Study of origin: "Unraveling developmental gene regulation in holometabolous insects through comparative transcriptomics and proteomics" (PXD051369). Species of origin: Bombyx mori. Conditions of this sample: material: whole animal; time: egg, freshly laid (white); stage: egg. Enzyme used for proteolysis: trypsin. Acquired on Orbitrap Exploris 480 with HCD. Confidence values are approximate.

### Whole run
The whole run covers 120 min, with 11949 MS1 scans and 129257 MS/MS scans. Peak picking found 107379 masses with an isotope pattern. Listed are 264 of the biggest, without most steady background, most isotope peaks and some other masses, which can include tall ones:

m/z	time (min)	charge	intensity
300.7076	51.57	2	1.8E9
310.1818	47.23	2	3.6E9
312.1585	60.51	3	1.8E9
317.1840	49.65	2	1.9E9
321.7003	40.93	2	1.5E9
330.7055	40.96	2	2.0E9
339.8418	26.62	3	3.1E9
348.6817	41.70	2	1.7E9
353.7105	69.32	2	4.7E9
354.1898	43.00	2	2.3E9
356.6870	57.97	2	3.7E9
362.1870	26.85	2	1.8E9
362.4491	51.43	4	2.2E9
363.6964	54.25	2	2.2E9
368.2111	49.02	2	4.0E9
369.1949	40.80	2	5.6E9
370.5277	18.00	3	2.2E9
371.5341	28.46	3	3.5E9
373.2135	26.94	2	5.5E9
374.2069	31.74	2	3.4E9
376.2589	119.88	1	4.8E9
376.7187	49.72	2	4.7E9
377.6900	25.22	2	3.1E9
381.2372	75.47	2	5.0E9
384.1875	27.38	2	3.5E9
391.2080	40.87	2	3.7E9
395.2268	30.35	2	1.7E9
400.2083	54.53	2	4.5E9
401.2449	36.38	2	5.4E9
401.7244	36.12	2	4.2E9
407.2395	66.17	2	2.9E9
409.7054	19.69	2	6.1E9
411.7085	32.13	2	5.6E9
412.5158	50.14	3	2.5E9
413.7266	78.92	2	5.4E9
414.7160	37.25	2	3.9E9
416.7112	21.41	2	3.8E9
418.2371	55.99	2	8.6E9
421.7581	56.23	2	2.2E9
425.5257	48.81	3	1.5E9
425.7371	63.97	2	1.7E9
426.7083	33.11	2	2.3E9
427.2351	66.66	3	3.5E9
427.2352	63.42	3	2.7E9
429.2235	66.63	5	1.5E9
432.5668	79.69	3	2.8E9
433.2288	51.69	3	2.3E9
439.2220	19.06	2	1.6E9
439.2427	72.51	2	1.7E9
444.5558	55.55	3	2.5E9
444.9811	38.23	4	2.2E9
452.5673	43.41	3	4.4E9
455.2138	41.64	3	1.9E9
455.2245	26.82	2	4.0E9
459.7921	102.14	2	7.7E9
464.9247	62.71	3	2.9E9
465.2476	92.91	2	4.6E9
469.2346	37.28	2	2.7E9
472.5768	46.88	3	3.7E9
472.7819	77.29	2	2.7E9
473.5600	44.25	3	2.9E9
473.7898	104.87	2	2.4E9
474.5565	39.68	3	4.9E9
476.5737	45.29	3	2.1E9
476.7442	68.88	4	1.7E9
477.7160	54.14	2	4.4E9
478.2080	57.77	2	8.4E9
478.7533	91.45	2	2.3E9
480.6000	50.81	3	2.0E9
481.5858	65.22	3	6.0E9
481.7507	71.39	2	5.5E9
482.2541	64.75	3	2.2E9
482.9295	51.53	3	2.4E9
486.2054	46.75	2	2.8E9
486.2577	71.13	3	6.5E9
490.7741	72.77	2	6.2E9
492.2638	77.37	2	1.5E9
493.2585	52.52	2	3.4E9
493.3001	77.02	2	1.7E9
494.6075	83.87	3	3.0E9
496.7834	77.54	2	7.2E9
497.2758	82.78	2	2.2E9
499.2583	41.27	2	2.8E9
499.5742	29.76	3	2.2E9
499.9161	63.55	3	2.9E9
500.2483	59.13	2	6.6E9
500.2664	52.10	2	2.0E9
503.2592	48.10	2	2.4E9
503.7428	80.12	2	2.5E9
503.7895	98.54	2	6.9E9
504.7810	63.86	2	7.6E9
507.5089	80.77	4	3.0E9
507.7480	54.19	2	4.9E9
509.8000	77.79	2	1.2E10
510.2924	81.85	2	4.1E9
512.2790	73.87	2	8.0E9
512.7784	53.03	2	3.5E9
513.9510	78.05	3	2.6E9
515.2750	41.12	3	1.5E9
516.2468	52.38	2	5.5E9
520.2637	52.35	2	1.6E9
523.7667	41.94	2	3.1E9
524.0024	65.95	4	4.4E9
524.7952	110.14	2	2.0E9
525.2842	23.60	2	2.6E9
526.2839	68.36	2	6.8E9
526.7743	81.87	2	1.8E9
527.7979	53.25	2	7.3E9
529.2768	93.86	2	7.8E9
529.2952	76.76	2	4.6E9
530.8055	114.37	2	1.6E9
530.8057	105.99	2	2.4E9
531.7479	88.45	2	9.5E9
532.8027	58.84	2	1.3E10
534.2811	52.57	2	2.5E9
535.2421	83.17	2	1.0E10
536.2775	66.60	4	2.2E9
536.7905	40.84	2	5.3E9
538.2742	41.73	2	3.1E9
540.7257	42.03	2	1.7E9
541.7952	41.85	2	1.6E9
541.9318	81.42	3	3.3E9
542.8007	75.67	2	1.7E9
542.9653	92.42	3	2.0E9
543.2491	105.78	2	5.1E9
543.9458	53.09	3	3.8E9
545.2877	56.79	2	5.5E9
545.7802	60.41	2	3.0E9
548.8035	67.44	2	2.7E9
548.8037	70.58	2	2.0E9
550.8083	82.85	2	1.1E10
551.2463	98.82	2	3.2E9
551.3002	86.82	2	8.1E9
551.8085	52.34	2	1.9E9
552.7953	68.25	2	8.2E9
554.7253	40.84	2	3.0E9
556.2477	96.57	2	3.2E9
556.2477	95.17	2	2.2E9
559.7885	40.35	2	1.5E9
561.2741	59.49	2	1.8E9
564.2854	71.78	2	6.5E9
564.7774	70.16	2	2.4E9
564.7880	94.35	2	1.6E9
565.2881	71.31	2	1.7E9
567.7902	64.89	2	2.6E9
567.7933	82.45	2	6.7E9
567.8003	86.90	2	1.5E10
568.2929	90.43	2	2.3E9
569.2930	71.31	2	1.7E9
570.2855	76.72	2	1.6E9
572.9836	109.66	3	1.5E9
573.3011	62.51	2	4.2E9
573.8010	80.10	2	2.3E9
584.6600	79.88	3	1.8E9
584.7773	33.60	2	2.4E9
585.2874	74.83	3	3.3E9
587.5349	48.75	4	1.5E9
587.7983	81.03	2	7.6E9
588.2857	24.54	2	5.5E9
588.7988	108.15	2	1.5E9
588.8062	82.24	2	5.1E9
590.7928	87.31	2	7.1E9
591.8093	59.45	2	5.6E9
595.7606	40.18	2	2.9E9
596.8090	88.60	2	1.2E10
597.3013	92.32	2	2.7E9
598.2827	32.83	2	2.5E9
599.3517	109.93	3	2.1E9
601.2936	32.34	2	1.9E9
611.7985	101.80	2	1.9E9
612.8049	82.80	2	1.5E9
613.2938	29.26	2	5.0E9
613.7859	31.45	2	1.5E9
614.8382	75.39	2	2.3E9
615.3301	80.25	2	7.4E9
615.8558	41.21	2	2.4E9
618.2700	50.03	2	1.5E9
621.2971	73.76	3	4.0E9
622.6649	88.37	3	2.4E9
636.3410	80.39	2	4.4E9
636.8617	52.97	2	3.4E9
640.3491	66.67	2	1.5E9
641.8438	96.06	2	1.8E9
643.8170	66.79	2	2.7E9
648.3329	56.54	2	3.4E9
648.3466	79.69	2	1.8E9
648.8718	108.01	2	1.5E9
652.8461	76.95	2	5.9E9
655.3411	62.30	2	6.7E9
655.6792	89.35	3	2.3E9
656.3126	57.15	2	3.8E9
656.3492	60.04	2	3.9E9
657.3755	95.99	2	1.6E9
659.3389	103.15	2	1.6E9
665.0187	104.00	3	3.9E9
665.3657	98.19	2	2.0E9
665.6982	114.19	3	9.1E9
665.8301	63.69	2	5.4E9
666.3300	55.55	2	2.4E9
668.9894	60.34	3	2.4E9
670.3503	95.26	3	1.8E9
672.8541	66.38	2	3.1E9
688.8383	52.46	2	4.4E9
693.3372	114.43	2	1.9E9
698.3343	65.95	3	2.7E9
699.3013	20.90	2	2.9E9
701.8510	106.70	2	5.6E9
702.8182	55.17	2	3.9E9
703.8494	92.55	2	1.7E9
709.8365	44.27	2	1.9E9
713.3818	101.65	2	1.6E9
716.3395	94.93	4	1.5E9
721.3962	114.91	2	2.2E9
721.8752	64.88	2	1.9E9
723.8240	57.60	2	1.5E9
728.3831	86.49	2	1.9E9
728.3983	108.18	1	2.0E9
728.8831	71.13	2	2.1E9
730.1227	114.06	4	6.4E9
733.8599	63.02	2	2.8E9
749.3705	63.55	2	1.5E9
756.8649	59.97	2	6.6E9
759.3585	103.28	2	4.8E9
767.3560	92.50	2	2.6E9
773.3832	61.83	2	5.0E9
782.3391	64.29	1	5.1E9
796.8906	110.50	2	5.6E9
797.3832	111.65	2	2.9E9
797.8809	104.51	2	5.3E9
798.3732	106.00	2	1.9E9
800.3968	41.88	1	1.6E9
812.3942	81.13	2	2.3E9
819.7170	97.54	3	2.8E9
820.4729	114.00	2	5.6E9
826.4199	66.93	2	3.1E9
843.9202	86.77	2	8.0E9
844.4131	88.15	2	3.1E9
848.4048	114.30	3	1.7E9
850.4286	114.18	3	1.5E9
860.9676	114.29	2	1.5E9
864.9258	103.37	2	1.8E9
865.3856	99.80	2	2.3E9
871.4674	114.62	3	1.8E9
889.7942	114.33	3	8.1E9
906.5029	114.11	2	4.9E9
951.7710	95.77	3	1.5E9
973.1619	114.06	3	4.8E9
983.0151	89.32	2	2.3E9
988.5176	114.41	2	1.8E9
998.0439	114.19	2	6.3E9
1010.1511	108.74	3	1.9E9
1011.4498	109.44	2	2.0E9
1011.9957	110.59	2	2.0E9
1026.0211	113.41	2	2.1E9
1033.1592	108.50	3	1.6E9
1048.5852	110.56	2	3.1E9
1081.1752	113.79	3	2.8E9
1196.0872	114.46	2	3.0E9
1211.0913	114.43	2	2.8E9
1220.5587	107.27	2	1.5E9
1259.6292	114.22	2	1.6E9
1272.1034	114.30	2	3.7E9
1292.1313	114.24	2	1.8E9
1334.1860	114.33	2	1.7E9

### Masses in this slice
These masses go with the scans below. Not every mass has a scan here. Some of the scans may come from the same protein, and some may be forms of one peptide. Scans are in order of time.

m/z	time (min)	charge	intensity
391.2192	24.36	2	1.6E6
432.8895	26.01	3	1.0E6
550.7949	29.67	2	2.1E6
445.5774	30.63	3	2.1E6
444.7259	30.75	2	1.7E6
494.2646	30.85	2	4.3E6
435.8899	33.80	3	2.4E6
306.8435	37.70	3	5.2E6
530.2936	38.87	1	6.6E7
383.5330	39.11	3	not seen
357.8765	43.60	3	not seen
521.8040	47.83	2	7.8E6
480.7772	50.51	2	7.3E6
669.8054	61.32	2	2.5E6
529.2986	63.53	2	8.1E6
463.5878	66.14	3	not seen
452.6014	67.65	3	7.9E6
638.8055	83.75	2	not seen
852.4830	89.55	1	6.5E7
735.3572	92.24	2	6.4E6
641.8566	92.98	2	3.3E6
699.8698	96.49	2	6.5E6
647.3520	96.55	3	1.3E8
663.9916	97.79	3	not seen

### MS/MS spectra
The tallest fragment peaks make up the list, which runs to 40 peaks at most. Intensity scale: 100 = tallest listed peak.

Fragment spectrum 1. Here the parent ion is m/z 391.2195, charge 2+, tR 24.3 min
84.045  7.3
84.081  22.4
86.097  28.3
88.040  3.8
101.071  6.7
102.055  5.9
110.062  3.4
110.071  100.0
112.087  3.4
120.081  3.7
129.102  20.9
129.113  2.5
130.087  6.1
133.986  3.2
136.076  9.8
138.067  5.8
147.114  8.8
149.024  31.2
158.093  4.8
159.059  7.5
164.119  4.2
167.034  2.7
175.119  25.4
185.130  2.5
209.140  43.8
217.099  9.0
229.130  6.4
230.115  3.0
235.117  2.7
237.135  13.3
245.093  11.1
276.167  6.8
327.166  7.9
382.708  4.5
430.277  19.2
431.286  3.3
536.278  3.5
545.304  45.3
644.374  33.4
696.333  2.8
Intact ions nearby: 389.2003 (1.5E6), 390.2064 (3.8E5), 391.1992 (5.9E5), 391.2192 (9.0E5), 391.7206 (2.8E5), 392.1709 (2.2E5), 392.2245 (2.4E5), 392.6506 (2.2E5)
Peptide matches:
#1 HVDALAR: 0.99
From: Hamartin (A0A8R2M171)
Ion assignments:
84.045  7.3 [?]
84.081  22.4 [?]
86.097  28.3 [imm. L/I]
88.040  3.8 [imm. D]
101.071  6.7 [?]
102.055  5.9 [?]
110.062  3.4 [?]
110.071  100.0 [imm. H]
112.087  3.4 [imm. R-NH3]
120.081  3.7 [?]
129.102  20.9 [?]
129.113  2.5 [imm. R]
130.087  6.1 [?]
133.986  3.2 [?]
136.076  9.8 [?]
138.067  5.8 [?]
147.114  8.8 [?]
149.024  31.2 [?]
158.093  4.8 [y1-NH3]
159.059  7.5 [?]
164.119  4.2 [?]
167.034  2.7 [?]
175.119  25.4 [y1]
185.130  2.5 [internal-AL]
209.140  43.8 [a2]
217.099  9.0 [?]
229.130  6.4 [y2-NH3]
230.115  3.0 [?]
235.117  2.7 [?]
237.135  13.3 [b2]
245.093  11.1 [?]
276.167  6.8 [?]
327.166  7.9 [?]
382.708  4.5 [precursor-NH3^2]
430.277  19.2 [y4]
431.286  3.3 [?]
536.278  3.5 [b5]
545.304  45.3 [y5]
644.374  33.4 [y6]
696.333  2.8 [?]

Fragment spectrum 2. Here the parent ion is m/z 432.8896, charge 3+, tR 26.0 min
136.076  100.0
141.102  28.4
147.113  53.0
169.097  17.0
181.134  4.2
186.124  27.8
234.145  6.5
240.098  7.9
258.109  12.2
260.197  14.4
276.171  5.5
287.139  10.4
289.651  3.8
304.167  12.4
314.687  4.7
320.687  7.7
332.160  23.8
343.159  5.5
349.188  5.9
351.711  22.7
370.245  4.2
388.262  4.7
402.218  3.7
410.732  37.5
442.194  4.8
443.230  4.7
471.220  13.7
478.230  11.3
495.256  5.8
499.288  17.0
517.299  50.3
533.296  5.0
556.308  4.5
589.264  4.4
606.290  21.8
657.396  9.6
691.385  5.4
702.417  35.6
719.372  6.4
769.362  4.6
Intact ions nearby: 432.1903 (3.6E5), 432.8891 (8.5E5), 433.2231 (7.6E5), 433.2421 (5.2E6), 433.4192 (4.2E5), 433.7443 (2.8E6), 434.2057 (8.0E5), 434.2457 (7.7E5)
Peptide matches:
#1 EQQQHIAEVSK: 0.75
#2 QMAREYEQLK as its M+1 isotope: 0.05
Different peptides fit this precursor.
From: TUG ubiquitin-like domain-containing protein (A0A8R2GAD7), if the peptide is right
Ion assignments, taking the likeliest candidate:
136.076  100.0 [?]
141.102  28.4 [?]
147.113  53.0 [y1]
169.097  17.0 [?]
181.134  4.2 [?]
186.124  27.8 [?]
234.145  6.5 [y2]
240.098  7.9 [b2-H2O]
258.109  12.2 [b2]
260.197  14.4 [?]
276.171  5.5 [?]
287.139  10.4 [?]
289.651  3.8 [?]
304.167  12.4 [?]
314.687  4.7 [y6-H2O^2]
320.687  7.7 [?]
332.160  23.8 [?]
343.159  5.5 [?]
349.188  5.9 [?]
351.711  22.7 [?]
370.245  4.2 [?]
388.262  4.7 [?]
402.218  3.7 [?]
410.732  37.5 [?]
442.194  4.8 [?]
443.230  4.7 [?]
471.220  13.7 [?]
478.230  11.3 [?]
495.256  5.8 [?]
499.288  17.0 [?]
517.299  50.3 [?]
533.296  5.0 [y5]
556.308  4.5 [?]
589.264  4.4 [?]
606.290  21.8 [?]
657.396  9.6 [?]
691.385  5.4 [?]
702.417  35.6 [?]
719.372  6.4 [?]
769.362  4.6 [?]

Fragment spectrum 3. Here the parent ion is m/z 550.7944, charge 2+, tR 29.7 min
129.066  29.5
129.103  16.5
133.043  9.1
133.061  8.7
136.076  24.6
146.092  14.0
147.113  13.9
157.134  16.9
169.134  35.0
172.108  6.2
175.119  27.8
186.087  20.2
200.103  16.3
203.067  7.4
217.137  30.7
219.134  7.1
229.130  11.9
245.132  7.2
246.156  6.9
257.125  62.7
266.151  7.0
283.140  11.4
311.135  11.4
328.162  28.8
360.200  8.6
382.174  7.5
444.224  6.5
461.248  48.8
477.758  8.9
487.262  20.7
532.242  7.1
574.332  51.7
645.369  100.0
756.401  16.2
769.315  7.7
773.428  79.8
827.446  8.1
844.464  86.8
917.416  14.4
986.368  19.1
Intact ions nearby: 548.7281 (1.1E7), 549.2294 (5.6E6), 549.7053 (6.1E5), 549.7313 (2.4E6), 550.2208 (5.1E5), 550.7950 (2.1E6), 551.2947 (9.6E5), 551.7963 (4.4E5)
Peptide matches:
#1 AGQAQAITNAR: 0.99
From: Cuticle protein (A0A8R2AQT6)
Ion assignments:
129.066  29.5 [b2]
129.103  16.5 [?]
133.043  9.1 [?]
133.061  8.7 [?]
136.076  24.6 [?]
146.092  14.0 [?]
147.113  13.9 [?]
157.134  16.9 [?]
169.134  35.0 [?]
172.108  6.2 [internal-QA-CO]
175.119  27.8 [y1]
186.087  20.2 [internal-GQ]
200.103  16.3 [internal-QA]
203.067  7.4 [?]
217.137  30.7 [?]
219.134  7.1 [?]
229.130  11.9 [a3]
245.132  7.2 [?]
246.156  6.9 [y2]
257.125  62.7 [b3]
266.151  7.0 [?]
283.140  11.4 [?]
311.135  11.4 [b4-NH3]
328.162  28.8 [b4]
360.200  8.6 [y3]
382.174  7.5 [?]
444.224  6.5 [y4-NH3]
461.248  48.8 [y4]
477.758  8.9 [y9-H2O^2]
487.262  20.7 [?]
532.242  7.1 [?]
574.332  51.7 [y5]
645.369  100.0 [y6]
756.401  16.2 [y7-NH3]
769.315  7.7 [?]
773.428  79.8 [y7]
827.446  8.1 [y8-NH3]
844.464  86.8 [y8]
917.416  14.4 [?]
986.368  19.1 [?]

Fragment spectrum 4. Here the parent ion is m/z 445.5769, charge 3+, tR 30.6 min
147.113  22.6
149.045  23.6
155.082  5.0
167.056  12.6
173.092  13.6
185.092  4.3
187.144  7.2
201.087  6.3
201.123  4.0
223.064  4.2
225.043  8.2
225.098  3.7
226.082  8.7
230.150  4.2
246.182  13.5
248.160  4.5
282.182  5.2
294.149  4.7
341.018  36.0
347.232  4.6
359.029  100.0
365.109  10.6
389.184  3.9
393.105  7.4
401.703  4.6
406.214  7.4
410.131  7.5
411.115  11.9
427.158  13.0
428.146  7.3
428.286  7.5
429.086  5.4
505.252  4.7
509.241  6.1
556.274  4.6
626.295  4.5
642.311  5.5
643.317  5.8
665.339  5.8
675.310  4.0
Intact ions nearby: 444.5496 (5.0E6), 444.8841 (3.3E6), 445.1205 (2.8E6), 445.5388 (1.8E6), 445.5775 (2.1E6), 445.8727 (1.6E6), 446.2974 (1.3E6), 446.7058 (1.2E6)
Peptide matches:
#1 HGATIANHVSVTK: 0.90
From: Glycerol-3-phosphate dehydrogenase (Gpd, B0EVL7)
Ion assignments:
147.113  22.6 [y1]
149.045  23.6 [?]
155.082  5.0 [?]
167.056  12.6 [?]
173.092  13.6 [?]
185.092  4.3 [?]
187.144  7.2 [?]
201.087  6.3 [?]
201.123  4.0 [?]
223.064  4.2 [?]
225.043  8.2 [?]
225.098  3.7 [?]
226.082  8.7 [?]
230.150  4.2 [y2-H2O]
246.182  13.5 [?]
248.160  4.5 [y2]
282.182  5.2 [?]
294.149  4.7 [?]
341.018  36.0 [?]
347.232  4.6 [y3]
359.029  100.0 [?]
365.109  10.6 [?]
389.184  3.9 [?]
393.105  7.4 [?]
401.703  4.6 [b8^2]
406.214  7.4 [?]
410.131  7.5 [?]
411.115  11.9 [?]
427.158  13.0 [?]
428.146  7.3 [?]
428.286  7.5 [?]
429.086  5.4 [?]
505.252  4.7 [?]
509.241  6.1 [?]
556.274  4.6 [?]
626.295  4.5 [?]
642.311  5.5 [?]
643.317  5.8 [?]
665.339  5.8 [b7]
675.310  4.0 [?]

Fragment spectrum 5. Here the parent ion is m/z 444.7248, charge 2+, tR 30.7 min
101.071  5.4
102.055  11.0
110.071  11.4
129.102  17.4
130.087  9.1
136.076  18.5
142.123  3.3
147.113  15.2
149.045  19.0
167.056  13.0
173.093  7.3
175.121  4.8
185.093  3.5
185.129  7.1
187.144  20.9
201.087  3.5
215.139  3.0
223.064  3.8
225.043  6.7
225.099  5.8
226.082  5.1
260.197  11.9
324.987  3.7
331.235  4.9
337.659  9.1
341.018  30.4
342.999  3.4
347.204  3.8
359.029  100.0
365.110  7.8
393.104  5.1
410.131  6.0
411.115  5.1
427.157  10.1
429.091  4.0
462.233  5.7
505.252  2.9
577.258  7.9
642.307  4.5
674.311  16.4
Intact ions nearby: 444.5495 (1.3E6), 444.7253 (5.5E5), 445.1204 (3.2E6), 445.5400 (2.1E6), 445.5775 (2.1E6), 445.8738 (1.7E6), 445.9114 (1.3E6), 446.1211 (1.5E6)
Peptide matches:
#1 TLPDDTAR: 0.99
From: Hamartin (A0A8R2M171)
Ion assignments:
101.071  5.4 [?]
102.055  11.0 [?]
110.071  11.4 [?]
129.102  17.4 [?]
130.087  9.1 [?]
136.076  18.5 [?]
142.123  3.3 [?]
147.113  15.2 [?]
149.045  19.0 [?]
167.056  13.0 [?]
173.093  7.3 [?]
175.121  4.8 [y1]
185.093  3.5 [?]
185.129  7.1 [?]
187.144  20.9 [a2]
201.087  3.5 [?]
215.139  3.0 [b2]
223.064  3.8 [?]
225.043  6.7 [?]
225.099  5.8 [?]
226.082  5.1 [?]
260.197  11.9 [?]
324.987  3.7 [?]
331.235  4.9 [?]
337.659  9.1 [y6^2]
341.018  30.4 [?]
342.999  3.4 [?]
347.204  3.8 [y3]
359.029  100.0 [?]
365.110  7.8 [?]
393.104  5.1 [?]
410.131  6.0 [?]
411.115  5.1 [?]
427.157  10.1 [?]
429.091  4.0 [?]
462.233  5.7 [y4]
505.252  2.9 [?]
577.258  7.9 [y5]
642.307  4.5 [?]
674.311  16.4 [y6]

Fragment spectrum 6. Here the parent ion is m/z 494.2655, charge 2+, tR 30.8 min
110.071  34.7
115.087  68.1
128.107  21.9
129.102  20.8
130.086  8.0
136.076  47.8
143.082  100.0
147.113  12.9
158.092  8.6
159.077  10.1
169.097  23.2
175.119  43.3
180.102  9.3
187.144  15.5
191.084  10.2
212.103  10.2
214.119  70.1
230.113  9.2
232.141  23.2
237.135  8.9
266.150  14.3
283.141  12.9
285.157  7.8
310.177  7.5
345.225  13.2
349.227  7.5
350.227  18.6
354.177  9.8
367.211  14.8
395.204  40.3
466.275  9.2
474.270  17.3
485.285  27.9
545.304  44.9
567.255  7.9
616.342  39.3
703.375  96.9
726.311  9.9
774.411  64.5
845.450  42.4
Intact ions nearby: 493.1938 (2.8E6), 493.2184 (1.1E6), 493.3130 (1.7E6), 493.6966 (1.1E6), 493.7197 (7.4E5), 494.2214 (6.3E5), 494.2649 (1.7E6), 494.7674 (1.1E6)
Peptide matches:
#1 AAAASAAEVAR: 0.99
From: Cuticle protein (A0A8R2AQT6)
Ion assignments:
110.071  34.7 [?]
115.087  68.1 [a2]
128.107  21.9 [?]
129.102  20.8 [?]
130.086  8.0 [?]
136.076  47.8 [?]
143.082  100.0 [b2]
147.113  12.9 [?]
158.092  8.6 [y1-NH3]
159.077  10.1 [internal-AS]
169.097  23.2 [?]
175.119  43.3 [y1]
180.102  9.3 [?]
187.144  15.5 [?]
191.084  10.2 [?]
212.103  10.2 [internal-AAS-H2O]
214.119  70.1 [b3]
230.113  9.2 [internal-AAS]
232.141  23.2 [?]
237.135  8.9 [?]
266.150  14.3 [?]
283.141  12.9 [?]
285.157  7.8 [b4]
310.177  7.5 [?]
345.225  13.2 [y3]
349.227  7.5 [?]
350.227  18.6 [?]
354.177  9.8 [b5-H2O]
367.211  14.8 [?]
395.204  40.3 [?]
466.275  9.2 [?]
474.270  17.3 [y4]
485.285  27.9 [?]
545.304  44.9 [y5]
567.255  7.9 [?]
616.342  39.3 [y6]
703.375  96.9 [y7]
726.311  9.9 [?]
774.411  64.5 [y8]
845.450  42.4 [y9]

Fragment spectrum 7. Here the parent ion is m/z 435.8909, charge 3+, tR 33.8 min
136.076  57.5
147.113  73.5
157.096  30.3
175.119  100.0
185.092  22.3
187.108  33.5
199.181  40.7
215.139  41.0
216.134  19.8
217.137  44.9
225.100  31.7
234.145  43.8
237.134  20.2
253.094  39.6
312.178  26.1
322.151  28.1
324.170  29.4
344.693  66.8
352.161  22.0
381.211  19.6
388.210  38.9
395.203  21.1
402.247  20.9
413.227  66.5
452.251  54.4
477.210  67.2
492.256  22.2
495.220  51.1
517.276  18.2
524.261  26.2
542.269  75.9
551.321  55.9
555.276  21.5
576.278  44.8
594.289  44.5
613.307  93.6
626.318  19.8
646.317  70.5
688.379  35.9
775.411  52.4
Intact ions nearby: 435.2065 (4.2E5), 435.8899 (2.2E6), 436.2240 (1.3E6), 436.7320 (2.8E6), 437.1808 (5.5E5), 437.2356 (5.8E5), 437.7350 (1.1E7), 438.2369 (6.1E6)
Peptide matches:
#1 EIHDVVAETHR: 0.99
From: Hamartin (A0A8R2M171)
Ion assignments:
136.076  57.5 [?]
147.113  73.5 [?]
157.096  30.3 [?]
175.119  100.0 [y1]
185.092  22.3 [?]
187.108  33.5 [?]
199.181  40.7 [?]
215.139  41.0 [a2]
216.134  19.8 [?]
217.137  44.9 [?]
225.100  31.7 [?]
234.145  43.8 [?]
237.134  20.2 [?]
253.094  39.6 [?]
312.178  26.1 [y2]
322.151  28.1 [?]
324.170  29.4 [?]
344.693  66.8 [?]
352.161  22.0 [internal-HDV]
381.211  19.6 [?]
388.210  38.9 [?]
395.203  21.1 [?]
402.247  20.9 [?]
413.227  66.5 [y3]
452.251  54.4 [?]
477.210  67.2 [b4-H2O]
492.256  22.2 [?]
495.220  51.1 [b4]
517.276  18.2 [?]
524.261  26.2 [y4-H2O]
542.269  75.9 [y4]
551.321  55.9 [?]
555.276  21.5 [?]
576.278  44.8 [b5-H2O]
594.289  44.5 [b5]
613.307  93.6 [y5]
626.318  19.8 [?]
646.317  70.5 [?]
688.379  35.9 [?]
775.411  52.4 [?]

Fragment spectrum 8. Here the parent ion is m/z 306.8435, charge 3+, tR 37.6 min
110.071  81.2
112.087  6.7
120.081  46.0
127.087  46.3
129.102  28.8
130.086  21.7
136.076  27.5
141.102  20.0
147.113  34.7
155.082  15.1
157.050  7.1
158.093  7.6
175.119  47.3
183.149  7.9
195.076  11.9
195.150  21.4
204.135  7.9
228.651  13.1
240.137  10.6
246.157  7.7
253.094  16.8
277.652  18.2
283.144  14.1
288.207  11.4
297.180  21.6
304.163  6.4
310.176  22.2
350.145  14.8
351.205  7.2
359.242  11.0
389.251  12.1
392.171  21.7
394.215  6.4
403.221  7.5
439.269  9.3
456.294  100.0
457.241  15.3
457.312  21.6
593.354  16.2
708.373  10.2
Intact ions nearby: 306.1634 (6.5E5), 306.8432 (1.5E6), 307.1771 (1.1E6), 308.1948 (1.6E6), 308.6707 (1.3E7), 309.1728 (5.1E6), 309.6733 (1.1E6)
Peptide matches:
#1 LPDHPLAR: 0.99
From: Hamartin (A0A8R2M171)
Ion assignments:
110.071  81.2 [imm. H]
112.087  6.7 [imm. R-NH3]
120.081  46.0 [?]
127.087  46.3 [?]
129.102  28.8 [?]
130.086  21.7 [?]
136.076  27.5 [?]
141.102  20.0 [?]
147.113  34.7 [?]
155.082  15.1 [?]
157.050  7.1 [?]
158.093  7.6 [y1-NH3]
175.119  47.3 [y1]
183.149  7.9 [a2]
195.076  11.9 [?]
195.150  21.4 [?]
204.135  7.9 [?]
228.651  13.1 [y4^2]
240.137  10.6 [?]
246.157  7.7 [y2]
253.094  16.8 [internal-DH]
277.652  18.2 [?]
283.144  14.1 [?]
288.207  11.4 [?]
297.180  21.6 [y5^2]
304.163  6.4 [?]
310.176  22.2 [?]
350.145  14.8 [internal-PDH]
351.205  7.2 [?]
359.242  11.0 [y3]
389.251  12.1 [?]
392.171  21.7 [?]
394.215  6.4 [y7-H2O^2]
403.221  7.5 [y7^2]
439.269  9.3 [y4-NH3]
456.294  100.0 [y4]
457.241  15.3 [?]
457.312  21.6 [?]
593.354  16.2 [y5]
708.373  10.2 [?]

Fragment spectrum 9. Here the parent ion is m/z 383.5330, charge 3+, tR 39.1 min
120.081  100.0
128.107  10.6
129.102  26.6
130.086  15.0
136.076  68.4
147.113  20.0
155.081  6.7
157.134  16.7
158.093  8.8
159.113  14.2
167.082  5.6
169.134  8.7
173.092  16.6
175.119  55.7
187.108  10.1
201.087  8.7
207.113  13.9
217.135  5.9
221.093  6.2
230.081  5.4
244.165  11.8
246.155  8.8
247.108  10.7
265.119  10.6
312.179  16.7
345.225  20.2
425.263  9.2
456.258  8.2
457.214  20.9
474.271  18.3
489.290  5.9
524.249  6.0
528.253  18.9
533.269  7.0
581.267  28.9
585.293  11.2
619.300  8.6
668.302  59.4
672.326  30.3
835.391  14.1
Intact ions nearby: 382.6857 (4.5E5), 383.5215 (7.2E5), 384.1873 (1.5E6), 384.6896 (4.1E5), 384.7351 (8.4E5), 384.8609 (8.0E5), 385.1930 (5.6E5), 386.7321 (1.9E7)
Peptide matches:
#1 QRGDAFEVAR: 0.99
From: Hamartin (A0A8R2M171)
Ion assignments:
120.081  100.0 [imm. F]
128.107  10.6 [?]
129.102  26.6 [?]
130.086  15.0 [?]
136.076  68.4 [?]
147.113  20.0 [?]
155.081  6.7 [?]
157.134  16.7 [?]
158.093  8.8 [y1-NH3]
159.113  14.2 [?]
167.082  5.6 [?]
169.134  8.7 [?]
173.092  16.6 [?]
175.119  55.7 [y1]
187.108  10.1 [?]
201.087  8.7 [?]
207.113  13.9 [?]
217.135  5.9 [?]
221.093  6.2 [?]
230.081  5.4 [?]
244.165  11.8 [?]
246.155  8.8 [y2]
247.108  10.7 [?]
265.119  10.6 [?]
312.179  16.7 [?]
345.225  20.2 [y3]
425.263  9.2 [?]
456.258  8.2 [y4-H2O]
457.214  20.9 [b4]
474.271  18.3 [y4]
489.290  5.9 [?]
524.249  6.0 [?]
528.253  18.9 [b5]
533.269  7.0 [?]
581.267  28.9 [?]
585.293  11.2 [?]
619.300  8.6 [?]
668.302  59.4 [?]
672.326  30.3 [?]
835.391  14.1 [?]

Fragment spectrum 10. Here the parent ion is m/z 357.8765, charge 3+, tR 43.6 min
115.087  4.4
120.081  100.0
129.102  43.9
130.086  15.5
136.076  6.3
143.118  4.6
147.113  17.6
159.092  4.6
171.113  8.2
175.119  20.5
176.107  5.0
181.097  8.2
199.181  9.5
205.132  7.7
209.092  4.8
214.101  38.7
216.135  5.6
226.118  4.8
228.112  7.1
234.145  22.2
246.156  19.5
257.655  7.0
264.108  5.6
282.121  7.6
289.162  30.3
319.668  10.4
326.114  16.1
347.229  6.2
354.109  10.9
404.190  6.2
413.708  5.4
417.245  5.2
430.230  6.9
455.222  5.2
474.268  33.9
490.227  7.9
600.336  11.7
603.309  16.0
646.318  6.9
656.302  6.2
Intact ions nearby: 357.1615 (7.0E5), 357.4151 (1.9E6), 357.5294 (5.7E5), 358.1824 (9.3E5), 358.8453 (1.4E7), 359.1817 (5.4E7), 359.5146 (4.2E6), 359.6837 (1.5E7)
Peptide matches:
#1 LLNKLEDAR: 0.90
From: TUG ubiquitin-like domain-containing protein (A0A8R2GAD7)
Ion assignments:
115.087  4.4 [?]
120.081  100.0 [?]
129.102  43.9 [?]
130.086  15.5 [?]
136.076  6.3 [?]
143.118  4.6 [?]
147.113  17.6 [?]
159.092  4.6 [?]
171.113  8.2 [?]
175.119  20.5 [y1]
176.107  5.0 [?]
181.097  8.2 [y3^2]
199.181  9.5 [a2]
205.132  7.7 [?]
209.092  4.8 [?]
214.101  38.7 [?]
216.135  5.6 [?]
226.118  4.8 [?]
228.112  7.1 [?]
234.145  22.2 [?]
246.156  19.5 [y2]
257.655  7.0 [?]
264.108  5.6 [?]
282.121  7.6 [?]
289.162  30.3 [?]
319.668  10.4 [?]
326.114  16.1 [?]
347.229  6.2 [?]
354.109  10.9 [?]
404.190  6.2 [?]
413.708  5.4 [?]
417.245  5.2 [?]
430.230  6.9 [?]
455.222  5.2 [?]
474.268  33.9 [?]
490.227  7.9 [y4]
600.336  11.7 [?]
603.309  16.0 [y5]
646.318  6.9 [?]
656.302  6.2 [?]

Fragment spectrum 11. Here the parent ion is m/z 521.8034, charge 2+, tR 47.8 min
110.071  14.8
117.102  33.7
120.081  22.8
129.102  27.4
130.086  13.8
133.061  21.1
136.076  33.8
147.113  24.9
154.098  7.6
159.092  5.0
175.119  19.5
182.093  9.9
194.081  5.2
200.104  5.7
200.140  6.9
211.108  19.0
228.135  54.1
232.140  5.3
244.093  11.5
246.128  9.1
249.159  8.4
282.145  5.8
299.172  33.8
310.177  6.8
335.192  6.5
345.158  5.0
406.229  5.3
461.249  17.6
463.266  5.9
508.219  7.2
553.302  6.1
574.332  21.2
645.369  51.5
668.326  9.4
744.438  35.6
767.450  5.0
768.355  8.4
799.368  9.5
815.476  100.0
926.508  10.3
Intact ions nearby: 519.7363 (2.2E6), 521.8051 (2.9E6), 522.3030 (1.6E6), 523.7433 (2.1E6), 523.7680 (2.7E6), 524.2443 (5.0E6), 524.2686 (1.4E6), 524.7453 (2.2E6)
Peptide matches:
#1 VQAVAIANTR: 0.99
From: Cuticle protein (A0A8R2AQT6)
Ion assignments:
110.071  14.8 [?]
117.102  33.7 [?]
120.081  22.8 [?]
129.102  27.4 [?]
130.086  13.8 [?]
133.061  21.1 [?]
136.076  33.8 [?]
147.113  24.9 [?]
154.098  7.6 [?]
159.092  5.0 [?]
175.119  19.5 [y1]
182.093  9.9 [?]
194.081  5.2 [?]
200.104  5.7 [internal-QA]
200.140  6.9 [a2]
211.108  19.0 [b2-NH3]
228.135  54.1 [b2]
232.140  5.3 [?]
244.093  11.5 [?]
246.128  9.1 [?]
249.159  8.4 [?]
282.145  5.8 [b3-NH3]
299.172  33.8 [b3]
310.177  6.8 [?]
335.192  6.5 [?]
345.158  5.0 [?]
406.229  5.3 [?]
461.249  17.6 [y4]
463.266  5.9 [y9-H2O^2]
508.219  7.2 [?]
553.302  6.1 [?]
574.332  21.2 [y5]
645.369  51.5 [y6]
668.326  9.4 [?]
744.438  35.6 [y7]
767.450  5.0 [b8]
768.355  8.4 [?]
799.368  9.5 [?]
815.476  100.0 [y8]
926.508  10.3 [y9-NH3]

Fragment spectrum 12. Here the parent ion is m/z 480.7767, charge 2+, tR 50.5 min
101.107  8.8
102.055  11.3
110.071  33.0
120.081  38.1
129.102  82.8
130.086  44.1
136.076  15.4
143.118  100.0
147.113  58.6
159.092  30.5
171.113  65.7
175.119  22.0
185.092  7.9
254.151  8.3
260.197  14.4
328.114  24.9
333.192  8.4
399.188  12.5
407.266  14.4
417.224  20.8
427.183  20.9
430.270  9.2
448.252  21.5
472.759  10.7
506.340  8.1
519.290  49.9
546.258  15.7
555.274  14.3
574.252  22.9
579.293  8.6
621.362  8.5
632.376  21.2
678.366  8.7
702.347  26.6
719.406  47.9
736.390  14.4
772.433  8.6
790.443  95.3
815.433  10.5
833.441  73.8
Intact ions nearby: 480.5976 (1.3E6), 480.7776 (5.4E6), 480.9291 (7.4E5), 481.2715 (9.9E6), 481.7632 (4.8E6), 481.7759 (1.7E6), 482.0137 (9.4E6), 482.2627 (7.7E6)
Peptide matches:
#1 AVASLASSVR: 0.99
From: Hamartin (A0A8R2M171)
Ion assignments:
101.107  8.8 [?]
102.055  11.3 [?]
110.071  33.0 [?]
120.081  38.1 [?]
129.102  82.8 [?]
130.086  44.1 [?]
136.076  15.4 [?]
143.118  100.0 [a2]
147.113  58.6 [?]
159.092  30.5 [?]
171.113  65.7 [b2]
175.119  22.0 [y1]
185.092  7.9 [?]
254.151  8.3 [?]
260.197  14.4 [?]
328.114  24.9 [?]
333.192  8.4 [?]
399.188  12.5 [?]
407.266  14.4 [?]
417.224  20.8 [?]
427.183  20.9 [?]
430.270  9.2 [?]
448.252  21.5 [y4]
472.759  10.7 [?]
506.340  8.1 [?]
519.290  49.9 [y5]
546.258  15.7 [?]
555.274  14.3 [?]
574.252  22.9 [?]
579.293  8.6 [?]
621.362  8.5 [?]
632.376  21.2 [y6]
678.366  8.7 [?]
702.347  26.6 [?]
719.406  47.9 [y7]
736.390  14.4 [?]
772.433  8.6 [y8-H2O]
790.443  95.3 [y8]
815.433  10.5 [?]
833.441  73.8 [?]
Apparently also in the isolation window: KPDDVFLK (2+), giving y1 147.113, y2 260.197, y3 407.266, b5 555.274, y5 621.362, b6 702.347, y6 736.390, b7 815.433, y7 833.441

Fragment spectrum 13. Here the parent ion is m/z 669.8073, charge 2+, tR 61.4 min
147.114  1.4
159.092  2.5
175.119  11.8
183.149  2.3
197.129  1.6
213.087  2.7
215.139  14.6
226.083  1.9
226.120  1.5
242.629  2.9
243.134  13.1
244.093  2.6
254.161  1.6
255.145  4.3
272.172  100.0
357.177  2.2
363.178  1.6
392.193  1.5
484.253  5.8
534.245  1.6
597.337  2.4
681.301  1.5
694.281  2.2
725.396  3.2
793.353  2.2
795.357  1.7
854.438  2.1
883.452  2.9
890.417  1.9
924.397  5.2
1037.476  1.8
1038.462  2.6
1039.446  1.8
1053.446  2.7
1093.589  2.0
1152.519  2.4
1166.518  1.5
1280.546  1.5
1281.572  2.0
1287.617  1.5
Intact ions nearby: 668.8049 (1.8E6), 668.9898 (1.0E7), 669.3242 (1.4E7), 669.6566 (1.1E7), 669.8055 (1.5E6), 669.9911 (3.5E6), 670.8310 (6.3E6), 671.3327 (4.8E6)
Peptide matches:
#1 ATLEMVEC[+57.0215]ETR: 0.90
From: TUG ubiquitin-like domain-containing protein (A0A8R2GAD7)
Ion assignments:
147.114  1.4 [?]
159.092  2.5 [?]
175.119  11.8 [y1]
183.149  2.3 [?]
197.129  1.6 [?]
213.087  2.7 [?]
215.139  14.6 [?]
226.083  1.9 [?]
226.120  1.5 [?]
242.629  2.9 [?]
243.134  13.1 [?]
244.093  2.6 [?]
254.161  1.6 [?]
255.145  4.3 [?]
272.172  100.0 [?]
357.177  2.2 [?]
363.178  1.6 [?]
392.193  1.5 [?]
484.253  5.8 [?]
534.245  1.6 [?]
597.337  2.4 [?]
681.301  1.5 [?]
694.281  2.2 [y5]
725.396  3.2 [?]
793.353  2.2 [y6]
795.357  1.7 [?]
854.438  2.1 [?]
883.452  2.9 [?]
890.417  1.9 [?]
924.397  5.2 [y7]
1037.476  1.8 [?]
1038.462  2.6 [?]
1039.446  1.8 [?]
1053.446  2.7 [y8]
1093.589  2.0 [?]
1152.519  2.4 [?]
1166.518  1.5 [y9]
1280.546  1.5 [?]
1281.572  2.0 [?]
1287.617  1.5 [?]
Apparently also in the isolation window: LENPQHGNFNEQLPDPR (3+), giving b2 243.134, y2 272.172, b3 357.177, y4 484.253, y5 597.337, y6 725.396, y7 854.438, b8 890.417, b9 1037.476

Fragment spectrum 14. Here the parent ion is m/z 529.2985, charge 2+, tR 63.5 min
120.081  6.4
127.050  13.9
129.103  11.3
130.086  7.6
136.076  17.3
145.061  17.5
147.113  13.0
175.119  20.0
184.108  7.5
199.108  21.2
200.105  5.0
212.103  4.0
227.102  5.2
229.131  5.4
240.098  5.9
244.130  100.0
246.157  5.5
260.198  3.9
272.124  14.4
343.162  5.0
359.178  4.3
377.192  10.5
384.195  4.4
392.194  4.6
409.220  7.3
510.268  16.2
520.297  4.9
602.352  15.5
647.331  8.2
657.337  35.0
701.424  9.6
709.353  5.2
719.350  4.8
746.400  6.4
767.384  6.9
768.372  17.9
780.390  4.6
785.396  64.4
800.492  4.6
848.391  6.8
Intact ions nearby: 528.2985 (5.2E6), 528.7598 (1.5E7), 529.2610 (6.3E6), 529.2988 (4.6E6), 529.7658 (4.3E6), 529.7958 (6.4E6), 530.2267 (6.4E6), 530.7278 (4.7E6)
Peptide matches:
#1 QEVVGVDALK: 0.90
From: TUG ubiquitin-like domain-containing protein (A0A8R2GAD7)
Ion assignments:
120.081  6.4 [?]
127.050  13.9 [?]
129.103  11.3 [y1-H2O]
130.086  7.6 [y1-NH3]
136.076  17.3 [?]
145.061  17.5 [?]
147.113  13.0 [y1]
175.119  20.0 [?]
184.108  7.5 [?]
199.108  21.2 [?]
200.105  5.0 [?]
212.103  4.0 [?]
227.102  5.2 [?]
229.131  5.4 [?]
240.098  5.9 [b2-H2O]
244.130  100.0 [?]
246.157  5.5 [?]
260.198  3.9 [y2]
272.124  14.4 [?]
343.162  5.0 [?]
359.178  4.3 [?]
377.192  10.5 [?]
384.195  4.4 [?]
392.194  4.6 [?]
409.220  7.3 [?]
510.268  16.2 [?]
520.297  4.9 [precursor-H2O^2]
602.352  15.5 [y6]
647.331  8.2 [?]
657.337  35.0 [?]
701.424  9.6 [y7]
709.353  5.2 [b7-H2O]
719.350  4.8 [?]
746.400  6.4 [?]
767.384  6.9 [?]
768.372  17.9 [?]
780.390  4.6 [b8-H2O]
785.396  64.4 [?]
800.492  4.6 [y8]
848.391  6.8 [?]

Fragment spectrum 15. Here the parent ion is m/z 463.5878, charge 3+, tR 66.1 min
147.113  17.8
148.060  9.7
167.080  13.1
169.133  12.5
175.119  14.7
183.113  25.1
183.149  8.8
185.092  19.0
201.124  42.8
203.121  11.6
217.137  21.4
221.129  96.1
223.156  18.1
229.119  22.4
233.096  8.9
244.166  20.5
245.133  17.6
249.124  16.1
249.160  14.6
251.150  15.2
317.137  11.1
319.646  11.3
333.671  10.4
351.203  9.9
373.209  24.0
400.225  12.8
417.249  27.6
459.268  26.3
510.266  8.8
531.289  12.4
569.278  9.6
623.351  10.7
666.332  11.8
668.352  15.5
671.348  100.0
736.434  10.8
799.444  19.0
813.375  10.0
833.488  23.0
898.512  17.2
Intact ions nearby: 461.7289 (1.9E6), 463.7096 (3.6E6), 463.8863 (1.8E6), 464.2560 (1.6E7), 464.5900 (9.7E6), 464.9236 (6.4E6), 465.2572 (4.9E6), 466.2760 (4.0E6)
Peptide matches:
#1 HLLDQLHDQLR as its M+1 isotope: 0.75
From: Hamartin (A0A8R2M171), if the peptide is right
Ion assignments:
147.113  17.8 [?]
148.060  9.7 [?]
167.080  13.1 [?]
169.133  12.5 [?]
175.119  14.7 [y1]
183.113  25.1 [?]
183.149  8.8 [?]
185.092  19.0 [?]
201.124  42.8 [?]
203.121  11.6 [?]
217.137  21.4 [?]
221.129  96.1 [?]
223.156  18.1 [a2]
229.119  22.4 [?]
233.096  8.9 [?]
244.166  20.5 [?]
245.133  17.6 [?]
249.124  16.1 [?]
249.160  14.6 [?]
251.150  15.2 [b2]
317.137  11.1 [?]
319.646  11.3 [?]
333.671  10.4 [?]
351.203  9.9 [?]
373.209  24.0 [?]
400.225  12.8 [?]
417.249  27.6 [?]
459.268  26.3 [?]
510.266  8.8 [?]
531.289  12.4 [y4]
569.278  9.6 [?]
623.351  10.7 [?]
666.332  11.8 [?]
668.352  15.5 [y5]
671.348  100.0 [?]
736.434  10.8 [?]
799.444  19.0 [?]
813.375  10.0 [?]
833.488  23.0 [?]
898.512  17.2 [?]

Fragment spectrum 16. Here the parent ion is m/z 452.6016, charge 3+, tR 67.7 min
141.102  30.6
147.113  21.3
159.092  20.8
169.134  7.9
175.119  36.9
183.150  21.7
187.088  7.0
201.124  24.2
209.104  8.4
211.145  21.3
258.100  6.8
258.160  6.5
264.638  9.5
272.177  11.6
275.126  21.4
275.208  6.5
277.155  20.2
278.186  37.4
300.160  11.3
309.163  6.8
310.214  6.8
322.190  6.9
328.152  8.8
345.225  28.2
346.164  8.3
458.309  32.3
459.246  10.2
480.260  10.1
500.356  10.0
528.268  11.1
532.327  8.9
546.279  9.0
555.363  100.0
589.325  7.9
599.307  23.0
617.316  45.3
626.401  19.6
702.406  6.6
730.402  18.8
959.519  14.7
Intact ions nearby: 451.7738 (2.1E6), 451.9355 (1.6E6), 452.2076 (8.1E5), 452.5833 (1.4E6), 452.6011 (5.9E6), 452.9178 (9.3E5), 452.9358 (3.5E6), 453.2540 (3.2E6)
Peptide matches:
#1 HHALSALAPLVAR: 0.99
From: Hamartin (A0A8R2M171)
Ion assignments:
141.102  30.6 [?]
147.113  21.3 [?]
159.092  20.8 [?]
169.134  7.9 [?]
175.119  36.9 [y1]
183.150  21.7 [internal-PL-CO]
187.088  7.0 [?]
201.124  24.2 [internal-LS]
209.104  8.4 [internal-HA]
211.145  21.3 [internal-PL]
258.100  6.8 [?]
258.160  6.5 [?]
264.638  9.5 [b5-H2O^2]
272.177  11.6 [?]
275.126  21.4 [b2]
275.208  6.5 [?]
277.155  20.2 [?]
278.186  37.4 [y5^2]
300.160  11.3 [b6-H2O^2]
309.163  6.8 [b6^2]
310.214  6.8 [internal-PLV]
322.190  6.9 [internal-HAL]
328.152  8.8 [b3-H2O]
345.225  28.2 [y3]
346.164  8.3 [b3]
458.309  32.3 [y4]
459.246  10.2 [b4]
480.260  10.1 [?]
500.356  10.0 [?]
528.268  11.1 [b5-H2O]
532.327  8.9 [?]
546.279  9.0 [b5]
555.363  100.0 [y5]
589.325  7.9 [a6]
599.307  23.0 [b6-H2O]
617.316  45.3 [b6]
626.401  19.6 [y6]
702.406  6.6 [a7]
730.402  18.8 [b7]
959.519  14.7 [?]

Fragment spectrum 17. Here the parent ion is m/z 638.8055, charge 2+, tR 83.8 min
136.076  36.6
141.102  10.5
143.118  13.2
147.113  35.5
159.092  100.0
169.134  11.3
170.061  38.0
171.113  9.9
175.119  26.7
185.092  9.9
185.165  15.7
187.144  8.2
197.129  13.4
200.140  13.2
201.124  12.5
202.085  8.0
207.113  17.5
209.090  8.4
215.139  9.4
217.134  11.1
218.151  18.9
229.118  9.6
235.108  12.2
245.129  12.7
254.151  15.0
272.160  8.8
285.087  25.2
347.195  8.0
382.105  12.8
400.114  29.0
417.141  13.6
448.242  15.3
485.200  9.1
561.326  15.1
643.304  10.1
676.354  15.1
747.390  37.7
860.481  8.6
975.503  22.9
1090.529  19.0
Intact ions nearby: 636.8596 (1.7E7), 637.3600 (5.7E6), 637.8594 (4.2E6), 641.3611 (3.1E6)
Peptide matches:
#1 WDDIADLTEAK: 0.99
From: Katanin p60 ATPase-containing subunit A1 (KATNA1, A0A8R2QWR2)
Ion assignments:
136.076  36.6 [?]
141.102  10.5 [?]
143.118  13.2 [?]
147.113  35.5 [y1]
159.092  100.0 [imm. W]
169.134  11.3 [?]
170.061  38.0 [?]
171.113  9.9 [?]
175.119  26.7 [?]
185.092  9.9 [?]
185.165  15.7 [?]
187.144  8.2 [internal-LT-CO]
197.129  13.4 [internal-LT-H2O]
200.140  13.2 [y2-H2O]
201.124  12.5 [y2-NH3]
202.085  8.0 [?]
207.113  17.5 [?]
209.090  8.4 [?]
215.139  9.4 [internal-LT]
217.134  11.1 [?]
218.151  18.9 [y2]
229.118  9.6 [internal-DI]
235.108  12.2 [?]
245.129  12.7 [?]
254.151  15.0 [?]
272.160  8.8 [y5-H2O^2]
285.087  25.2 [?]
347.195  8.0 [y3]
382.105  12.8 [?]
400.114  29.0 [?]
417.141  13.6 [b3]
448.242  15.3 [y4]
485.200  9.1 [?]
561.326  15.1 [y5]
643.304  10.1 [?]
676.354  15.1 [y6]
747.390  37.7 [y7]
860.481  8.6 [y8]
975.503  22.9 [y9]
1090.529  19.0 [y10]

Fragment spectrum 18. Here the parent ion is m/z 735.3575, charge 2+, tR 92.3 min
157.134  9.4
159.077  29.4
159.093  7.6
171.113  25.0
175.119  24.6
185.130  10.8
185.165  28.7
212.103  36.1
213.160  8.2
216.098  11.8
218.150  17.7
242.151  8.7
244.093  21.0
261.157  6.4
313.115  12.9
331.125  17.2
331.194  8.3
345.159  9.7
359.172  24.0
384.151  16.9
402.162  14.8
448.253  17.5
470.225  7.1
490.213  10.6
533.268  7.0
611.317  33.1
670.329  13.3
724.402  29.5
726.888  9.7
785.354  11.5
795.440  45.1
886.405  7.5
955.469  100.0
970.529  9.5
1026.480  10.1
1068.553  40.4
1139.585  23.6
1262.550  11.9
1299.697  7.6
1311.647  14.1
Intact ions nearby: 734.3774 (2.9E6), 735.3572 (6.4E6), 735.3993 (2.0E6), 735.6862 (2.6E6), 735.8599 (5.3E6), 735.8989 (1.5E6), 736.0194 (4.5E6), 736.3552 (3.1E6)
Peptide matches:
#1 SAGDALC[+57.0215]ALYSSVR: 0.99
From: Hamartin (A0A8R2M171)
Ion assignments:
157.134  9.4 [internal-AL-CO]
159.077  29.4 [b2]
159.093  7.6 [?]
171.113  25.0 [?]
175.119  24.6 [y1]
185.130  10.8 [internal-AL]
185.165  28.7 [?]
212.103  36.1 [?]
213.160  8.2 [?]
216.098  11.8 [b3]
218.150  17.7 [?]
242.151  8.7 [?]
244.093  21.0 [internal-AGD]
261.157  6.4 [?]
313.115  12.9 [b4-H2O]
331.125  17.2 [b4]
331.194  8.3 [?]
345.159  9.7 [internal-ALC[+57.0215]]
359.172  24.0 [?]
384.151  16.9 [b5-H2O]
402.162  14.8 [b5]
448.253  17.5 [y4]
470.225  7.1 [?]
490.213  10.6 [?]
533.268  7.0 [?]
611.317  33.1 [y5]
670.329  13.3 [?]
724.402  29.5 [y6]
726.888  9.7 [?]
785.354  11.5 [?]
795.440  45.1 [y7]
886.405  7.5 [?]
955.469  100.0 [y8]
970.529  9.5 [?]
1026.480  10.1 [?]
1068.553  40.4 [y9]
1139.585  23.6 [y10]
1262.550  11.9 [?]
1299.697  7.6 [?]
1311.647  14.1 [y12]

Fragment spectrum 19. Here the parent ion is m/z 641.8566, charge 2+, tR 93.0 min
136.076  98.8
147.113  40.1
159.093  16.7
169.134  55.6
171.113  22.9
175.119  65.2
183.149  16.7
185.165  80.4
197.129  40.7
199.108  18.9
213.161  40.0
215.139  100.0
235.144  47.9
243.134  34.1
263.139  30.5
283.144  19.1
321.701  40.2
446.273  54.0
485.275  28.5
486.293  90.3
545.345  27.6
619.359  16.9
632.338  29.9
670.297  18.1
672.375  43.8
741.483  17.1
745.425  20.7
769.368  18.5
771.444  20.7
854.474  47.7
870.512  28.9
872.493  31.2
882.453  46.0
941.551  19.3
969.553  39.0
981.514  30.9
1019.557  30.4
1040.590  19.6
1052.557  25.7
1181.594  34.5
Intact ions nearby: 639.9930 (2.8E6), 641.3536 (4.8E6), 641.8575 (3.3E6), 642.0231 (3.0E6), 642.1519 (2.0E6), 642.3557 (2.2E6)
Peptide matches:
#1 EIAPTVWPIEK: 0.99
From: GDP-fucose protein O-fucosyltransferase 1 (pofut1, Q00P42)
Ion assignments:
136.076  98.8 [?]
147.113  40.1 [y1]
159.093  16.7 [imm. W]
169.134  55.6 [?]
171.113  22.9 [?]
175.119  65.2 [?]
183.149  16.7 [?]
185.165  80.4 [?]
197.129  40.7 [?]
199.108  18.9 [?]
213.161  40.0 [?]
215.139  100.0 [a2]
235.144  47.9 [?]
243.134  34.1 [b2]
263.139  30.5 [?]
283.144  19.1 [?]
321.701  40.2 [?]
446.273  54.0 [?]
485.275  28.5 [y8^2]
486.293  90.3 [y4]
545.345  27.6 [?]
619.359  16.9 [?]
632.338  29.9 [?]
670.297  18.1 [?]
672.375  43.8 [y5]
741.483  17.1 [?]
745.425  20.7 [?]
769.368  18.5 [?]
771.444  20.7 [y6]
854.474  47.7 [y7-H2O]
870.512  28.9 [?]
872.493  31.2 [y7]
882.453  46.0 [?]
941.551  19.3 [?]
969.553  39.0 [y8]
981.514  30.9 [?]
1019.557  30.4 [?]
1040.590  19.6 [y9]
1052.557  25.7 [?]
1181.594  34.5 [?]

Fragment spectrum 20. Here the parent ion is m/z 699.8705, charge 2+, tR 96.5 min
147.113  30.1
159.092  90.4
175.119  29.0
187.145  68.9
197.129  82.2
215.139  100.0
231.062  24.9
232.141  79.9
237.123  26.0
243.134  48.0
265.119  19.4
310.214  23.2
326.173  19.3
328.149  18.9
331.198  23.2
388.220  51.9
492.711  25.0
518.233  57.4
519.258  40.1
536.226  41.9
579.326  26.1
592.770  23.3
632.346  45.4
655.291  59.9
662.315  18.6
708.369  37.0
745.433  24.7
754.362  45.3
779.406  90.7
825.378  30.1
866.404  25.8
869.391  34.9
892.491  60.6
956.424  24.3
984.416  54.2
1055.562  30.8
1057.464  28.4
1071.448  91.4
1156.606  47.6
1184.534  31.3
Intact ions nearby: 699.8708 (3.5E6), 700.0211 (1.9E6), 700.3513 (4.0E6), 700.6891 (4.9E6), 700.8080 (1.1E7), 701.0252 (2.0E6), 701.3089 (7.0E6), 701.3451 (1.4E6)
Peptide matches:
#1 LETYLAELYAGR: 0.99
From: Hamartin (A0A8R2M171)
Ion assignments:
147.113  30.1 [?]
159.092  90.4 [?]
175.119  29.0 [y1]
187.145  68.9 [?]
197.129  82.2 [?]
215.139  100.0 [a2]
231.062  24.9 [?]
232.141  79.9 [y2]
237.123  26.0 [?]
243.134  48.0 [b2]
265.119  19.4 [?]
310.214  23.2 [?]
326.173  19.3 [b3-H2O]
328.149  18.9 [?]
331.198  23.2 [?]
388.220  51.9 [?]
492.711  25.0 [?]
518.233  57.4 [?]
519.258  40.1 [?]
536.226  41.9 [?]
579.326  26.1 [y5]
592.770  23.3 [?]
632.346  45.4 [?]
655.291  59.9 [?]
662.315  18.6 [?]
708.369  37.0 [y6]
745.433  24.7 [?]
754.362  45.3 [?]
779.406  90.7 [y7]
825.378  30.1 [?]
866.404  25.8 [?]
869.391  34.9 [?]
892.491  60.6 [y8]
956.424  24.3 [?]
984.416  54.2 [?]
1055.562  30.8 [y9]
1057.464  28.4 [?]
1071.448  91.4 [?]
1156.606  47.6 [y10]
1184.534  31.3 [?]

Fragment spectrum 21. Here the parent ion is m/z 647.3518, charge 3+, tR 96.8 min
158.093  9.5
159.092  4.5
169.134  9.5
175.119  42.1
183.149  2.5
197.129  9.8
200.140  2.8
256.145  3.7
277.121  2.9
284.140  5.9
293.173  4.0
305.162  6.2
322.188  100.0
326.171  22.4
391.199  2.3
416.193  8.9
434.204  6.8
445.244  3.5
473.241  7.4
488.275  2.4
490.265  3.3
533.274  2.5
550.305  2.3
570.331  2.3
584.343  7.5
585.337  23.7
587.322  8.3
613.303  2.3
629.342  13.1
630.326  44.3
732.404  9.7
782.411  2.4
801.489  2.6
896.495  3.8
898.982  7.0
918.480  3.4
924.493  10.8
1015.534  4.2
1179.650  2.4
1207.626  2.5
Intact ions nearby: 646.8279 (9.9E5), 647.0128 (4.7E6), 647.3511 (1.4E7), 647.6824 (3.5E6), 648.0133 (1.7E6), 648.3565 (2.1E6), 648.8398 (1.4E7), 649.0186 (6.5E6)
Peptide matches:
#1 AASALRPGAEPWFPLAER as its M+1 isotope: 0.90
From: Hamartin (A0A8R2M171)
Ion assignments:
158.093  9.5 [y1-NH3]
159.092  4.5 [imm. W]
169.134  9.5 [?]
175.119  42.1 [y1]
183.149  2.5 [?]
197.129  9.8 [?]
200.140  2.8 [?]
256.145  3.7 [?]
277.121  2.9 [?]
284.140  5.9 [?]
293.173  4.0 [y5^2]
305.162  6.2 [?]
322.188  100.0 [?]
326.171  22.4 [?]
391.199  2.3 [?]
416.193  8.9 [?]
434.204  6.8 [?]
445.244  3.5 [?]
473.241  7.4 [?]
488.275  2.4 [y4]
490.265  3.3 [?]
533.274  2.5 [?]
550.305  2.3 [?]
570.331  2.3 [b6]
584.343  7.5 [?]
585.337  23.7 [y5]
587.322  8.3 [?]
613.303  2.3 [?]
629.342  13.1 [?]
630.326  44.3 [?]
732.404  9.7 [y6]
782.411  2.4 [?]
801.489  2.6 [?]
896.495  3.8 [a10]
898.982  7.0 [y16^2]
918.480  3.4 [y7]
924.493  10.8 [b10]
1015.534  4.2 [y8]
1179.650  2.4 [?]
1207.626  2.5 [b12]

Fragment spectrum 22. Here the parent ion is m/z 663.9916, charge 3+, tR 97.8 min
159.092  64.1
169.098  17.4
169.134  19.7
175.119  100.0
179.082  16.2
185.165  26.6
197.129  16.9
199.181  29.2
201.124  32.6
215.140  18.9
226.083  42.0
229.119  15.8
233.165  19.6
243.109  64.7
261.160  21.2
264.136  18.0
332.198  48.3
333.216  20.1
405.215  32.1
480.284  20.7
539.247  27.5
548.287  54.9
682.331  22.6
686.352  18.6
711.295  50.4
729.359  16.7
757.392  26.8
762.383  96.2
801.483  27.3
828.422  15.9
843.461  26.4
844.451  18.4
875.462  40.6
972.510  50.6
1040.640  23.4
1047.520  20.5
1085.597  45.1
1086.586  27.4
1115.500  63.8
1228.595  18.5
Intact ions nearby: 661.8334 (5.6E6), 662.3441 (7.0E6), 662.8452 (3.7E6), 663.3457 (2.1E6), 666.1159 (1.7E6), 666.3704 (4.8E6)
Peptide matches:
#1 KFEPPSAADGDLVDMLER: 0.99
From: Katanin p60 ATPase-containing subunit A1 (KATNA1, A0A8R2QWR2)
Ion assignments:
159.092  64.1 [?]
169.098  17.4 [?]
169.134  19.7 [?]
175.119  100.0 [y1]
179.082  16.2 [?]
185.165  26.6 [?]
197.129  16.9 [?]
199.181  29.2 [?]
201.124  32.6 [?]
215.140  18.9 [?]
226.083  42.0 [?]
229.119  15.8 [?]
233.165  19.6 [?]
243.109  64.7 [?]
261.160  21.2 [?]
264.136  18.0 [?]
332.198  48.3 [?]
333.216  20.1 [?]
405.215  32.1 [b3]
480.284  20.7 [?]
539.247  27.5 [internal-PPSAAD]
548.287  54.9 [y4]
682.331  22.6 [?]
686.352  18.6 [b6]
711.295  50.4 [?]
729.359  16.7 [?]
757.392  26.8 [b7]
762.383  96.2 [y6]
801.483  27.3 [?]
828.422  15.9 [b8]
843.461  26.4 [?]
844.451  18.4 [?]
875.462  40.6 [y7]
972.510  50.6 [?]
1040.640  23.4 [?]
1047.520  20.5 [y9]
1085.597  45.1 [?]
1086.586  27.4 [?]
1115.500  63.8 [b11]
1228.595  18.5 [b12]
Apparently also in the isolation window: NQLESYLFSVK (2+), giving b2 243.109, y3 333.216, y4 480.284, y7 843.461, y8 972.510, y9 1085.597

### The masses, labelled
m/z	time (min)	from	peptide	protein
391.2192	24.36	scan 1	HVDALAR	Hamartin (A0A8R2M171)
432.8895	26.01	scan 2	EQQQHIAEVSK (uncertain)	TUG ubiquitin-like domain-containing protein (A0A8R2GAD7), if the peptide is right
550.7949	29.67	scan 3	AGQAQAITNAR	Cuticle protein (A0A8R2AQT6)
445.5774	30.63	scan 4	HGATIANHVSVTK	Gpd
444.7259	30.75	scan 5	TLPDDTAR	Hamartin (A0A8R2M171)
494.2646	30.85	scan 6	AAAASAAEVAR	Cuticle protein (A0A8R2AQT6)
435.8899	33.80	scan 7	EIHDVVAETHR	Hamartin (A0A8R2M171)
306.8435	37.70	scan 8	LPDHPLAR	Hamartin (A0A8R2M171)
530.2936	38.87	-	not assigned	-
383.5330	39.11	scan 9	QRGDAFEVAR	Hamartin (A0A8R2M171)
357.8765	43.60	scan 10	LLNKLEDAR	TUG ubiquitin-like domain-containing protein (A0A8R2GAD7)
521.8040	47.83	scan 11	VQAVAIANTR	Cuticle protein (A0A8R2AQT6)
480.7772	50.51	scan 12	AVASLASSVR	Hamartin (A0A8R2M171)
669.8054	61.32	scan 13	ATLEMVEC[+57.0215]ETR	TUG ubiquitin-like domain-containing protein (A0A8R2GAD7)
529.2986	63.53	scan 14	QEVVGVDALK	TUG ubiquitin-like domain-containing protein (A0A8R2GAD7)
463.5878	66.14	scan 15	HLLDQLHDQLR as its M+1 isotope (uncertain)	Hamartin (A0A8R2M171), if the peptide is right
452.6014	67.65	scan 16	HHALSALAPLVAR	Hamartin (A0A8R2M171)
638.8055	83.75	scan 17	WDDIADLTEAK	KATNA1
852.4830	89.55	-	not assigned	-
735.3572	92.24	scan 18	SAGDALC[+57.0215]ALYSSVR	Hamartin (A0A8R2M171)
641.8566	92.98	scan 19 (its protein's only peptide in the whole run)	EIAPTVWPIEK	pofut1 (rests on one peptide)
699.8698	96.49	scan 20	LETYLAELYAGR	Hamartin (A0A8R2M171)
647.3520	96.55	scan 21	AASALRPGAEPWFPLAER as its M+1 isotope	Hamartin (A0A8R2M171)
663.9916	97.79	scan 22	KFEPPSAADGDLVDMLER	KATNA1

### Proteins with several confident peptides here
- Scans 1, 5, 7, 8, 9, 12, 16, 18, 20 and 21: 10 peptides of Hamartin (A0A8R2M171). These scans cover residues 23-36, 87-99, 107-114, 218-227, 250-260, 297-314, 528-535, 546-557 and 675-691 of its 846 residues. Scan 15 may belong here too.
- Scans 3, 6 and 11: 3 peptides of Cuticle protein (A0A8R2AQT6). These scans cover residues 121-131, 161-171 and 184-193 of its 290 residues.
- Scans 10, 13 and 14: 3 peptides of TUG ubiquitin-like domain-containing protein (A0A8R2GAD7). These scans cover residues 67-77, 130-139 and 157-165 of its 505 residues. Scan 2 may belong here too.
- Scans 17 and 22: 2 peptides of Katanin p60 ATPase-containing subunit A1 (KATNA1, A0A8R2QWR2). These scans cover residues 232-249 and 260-270 of its 541 residues.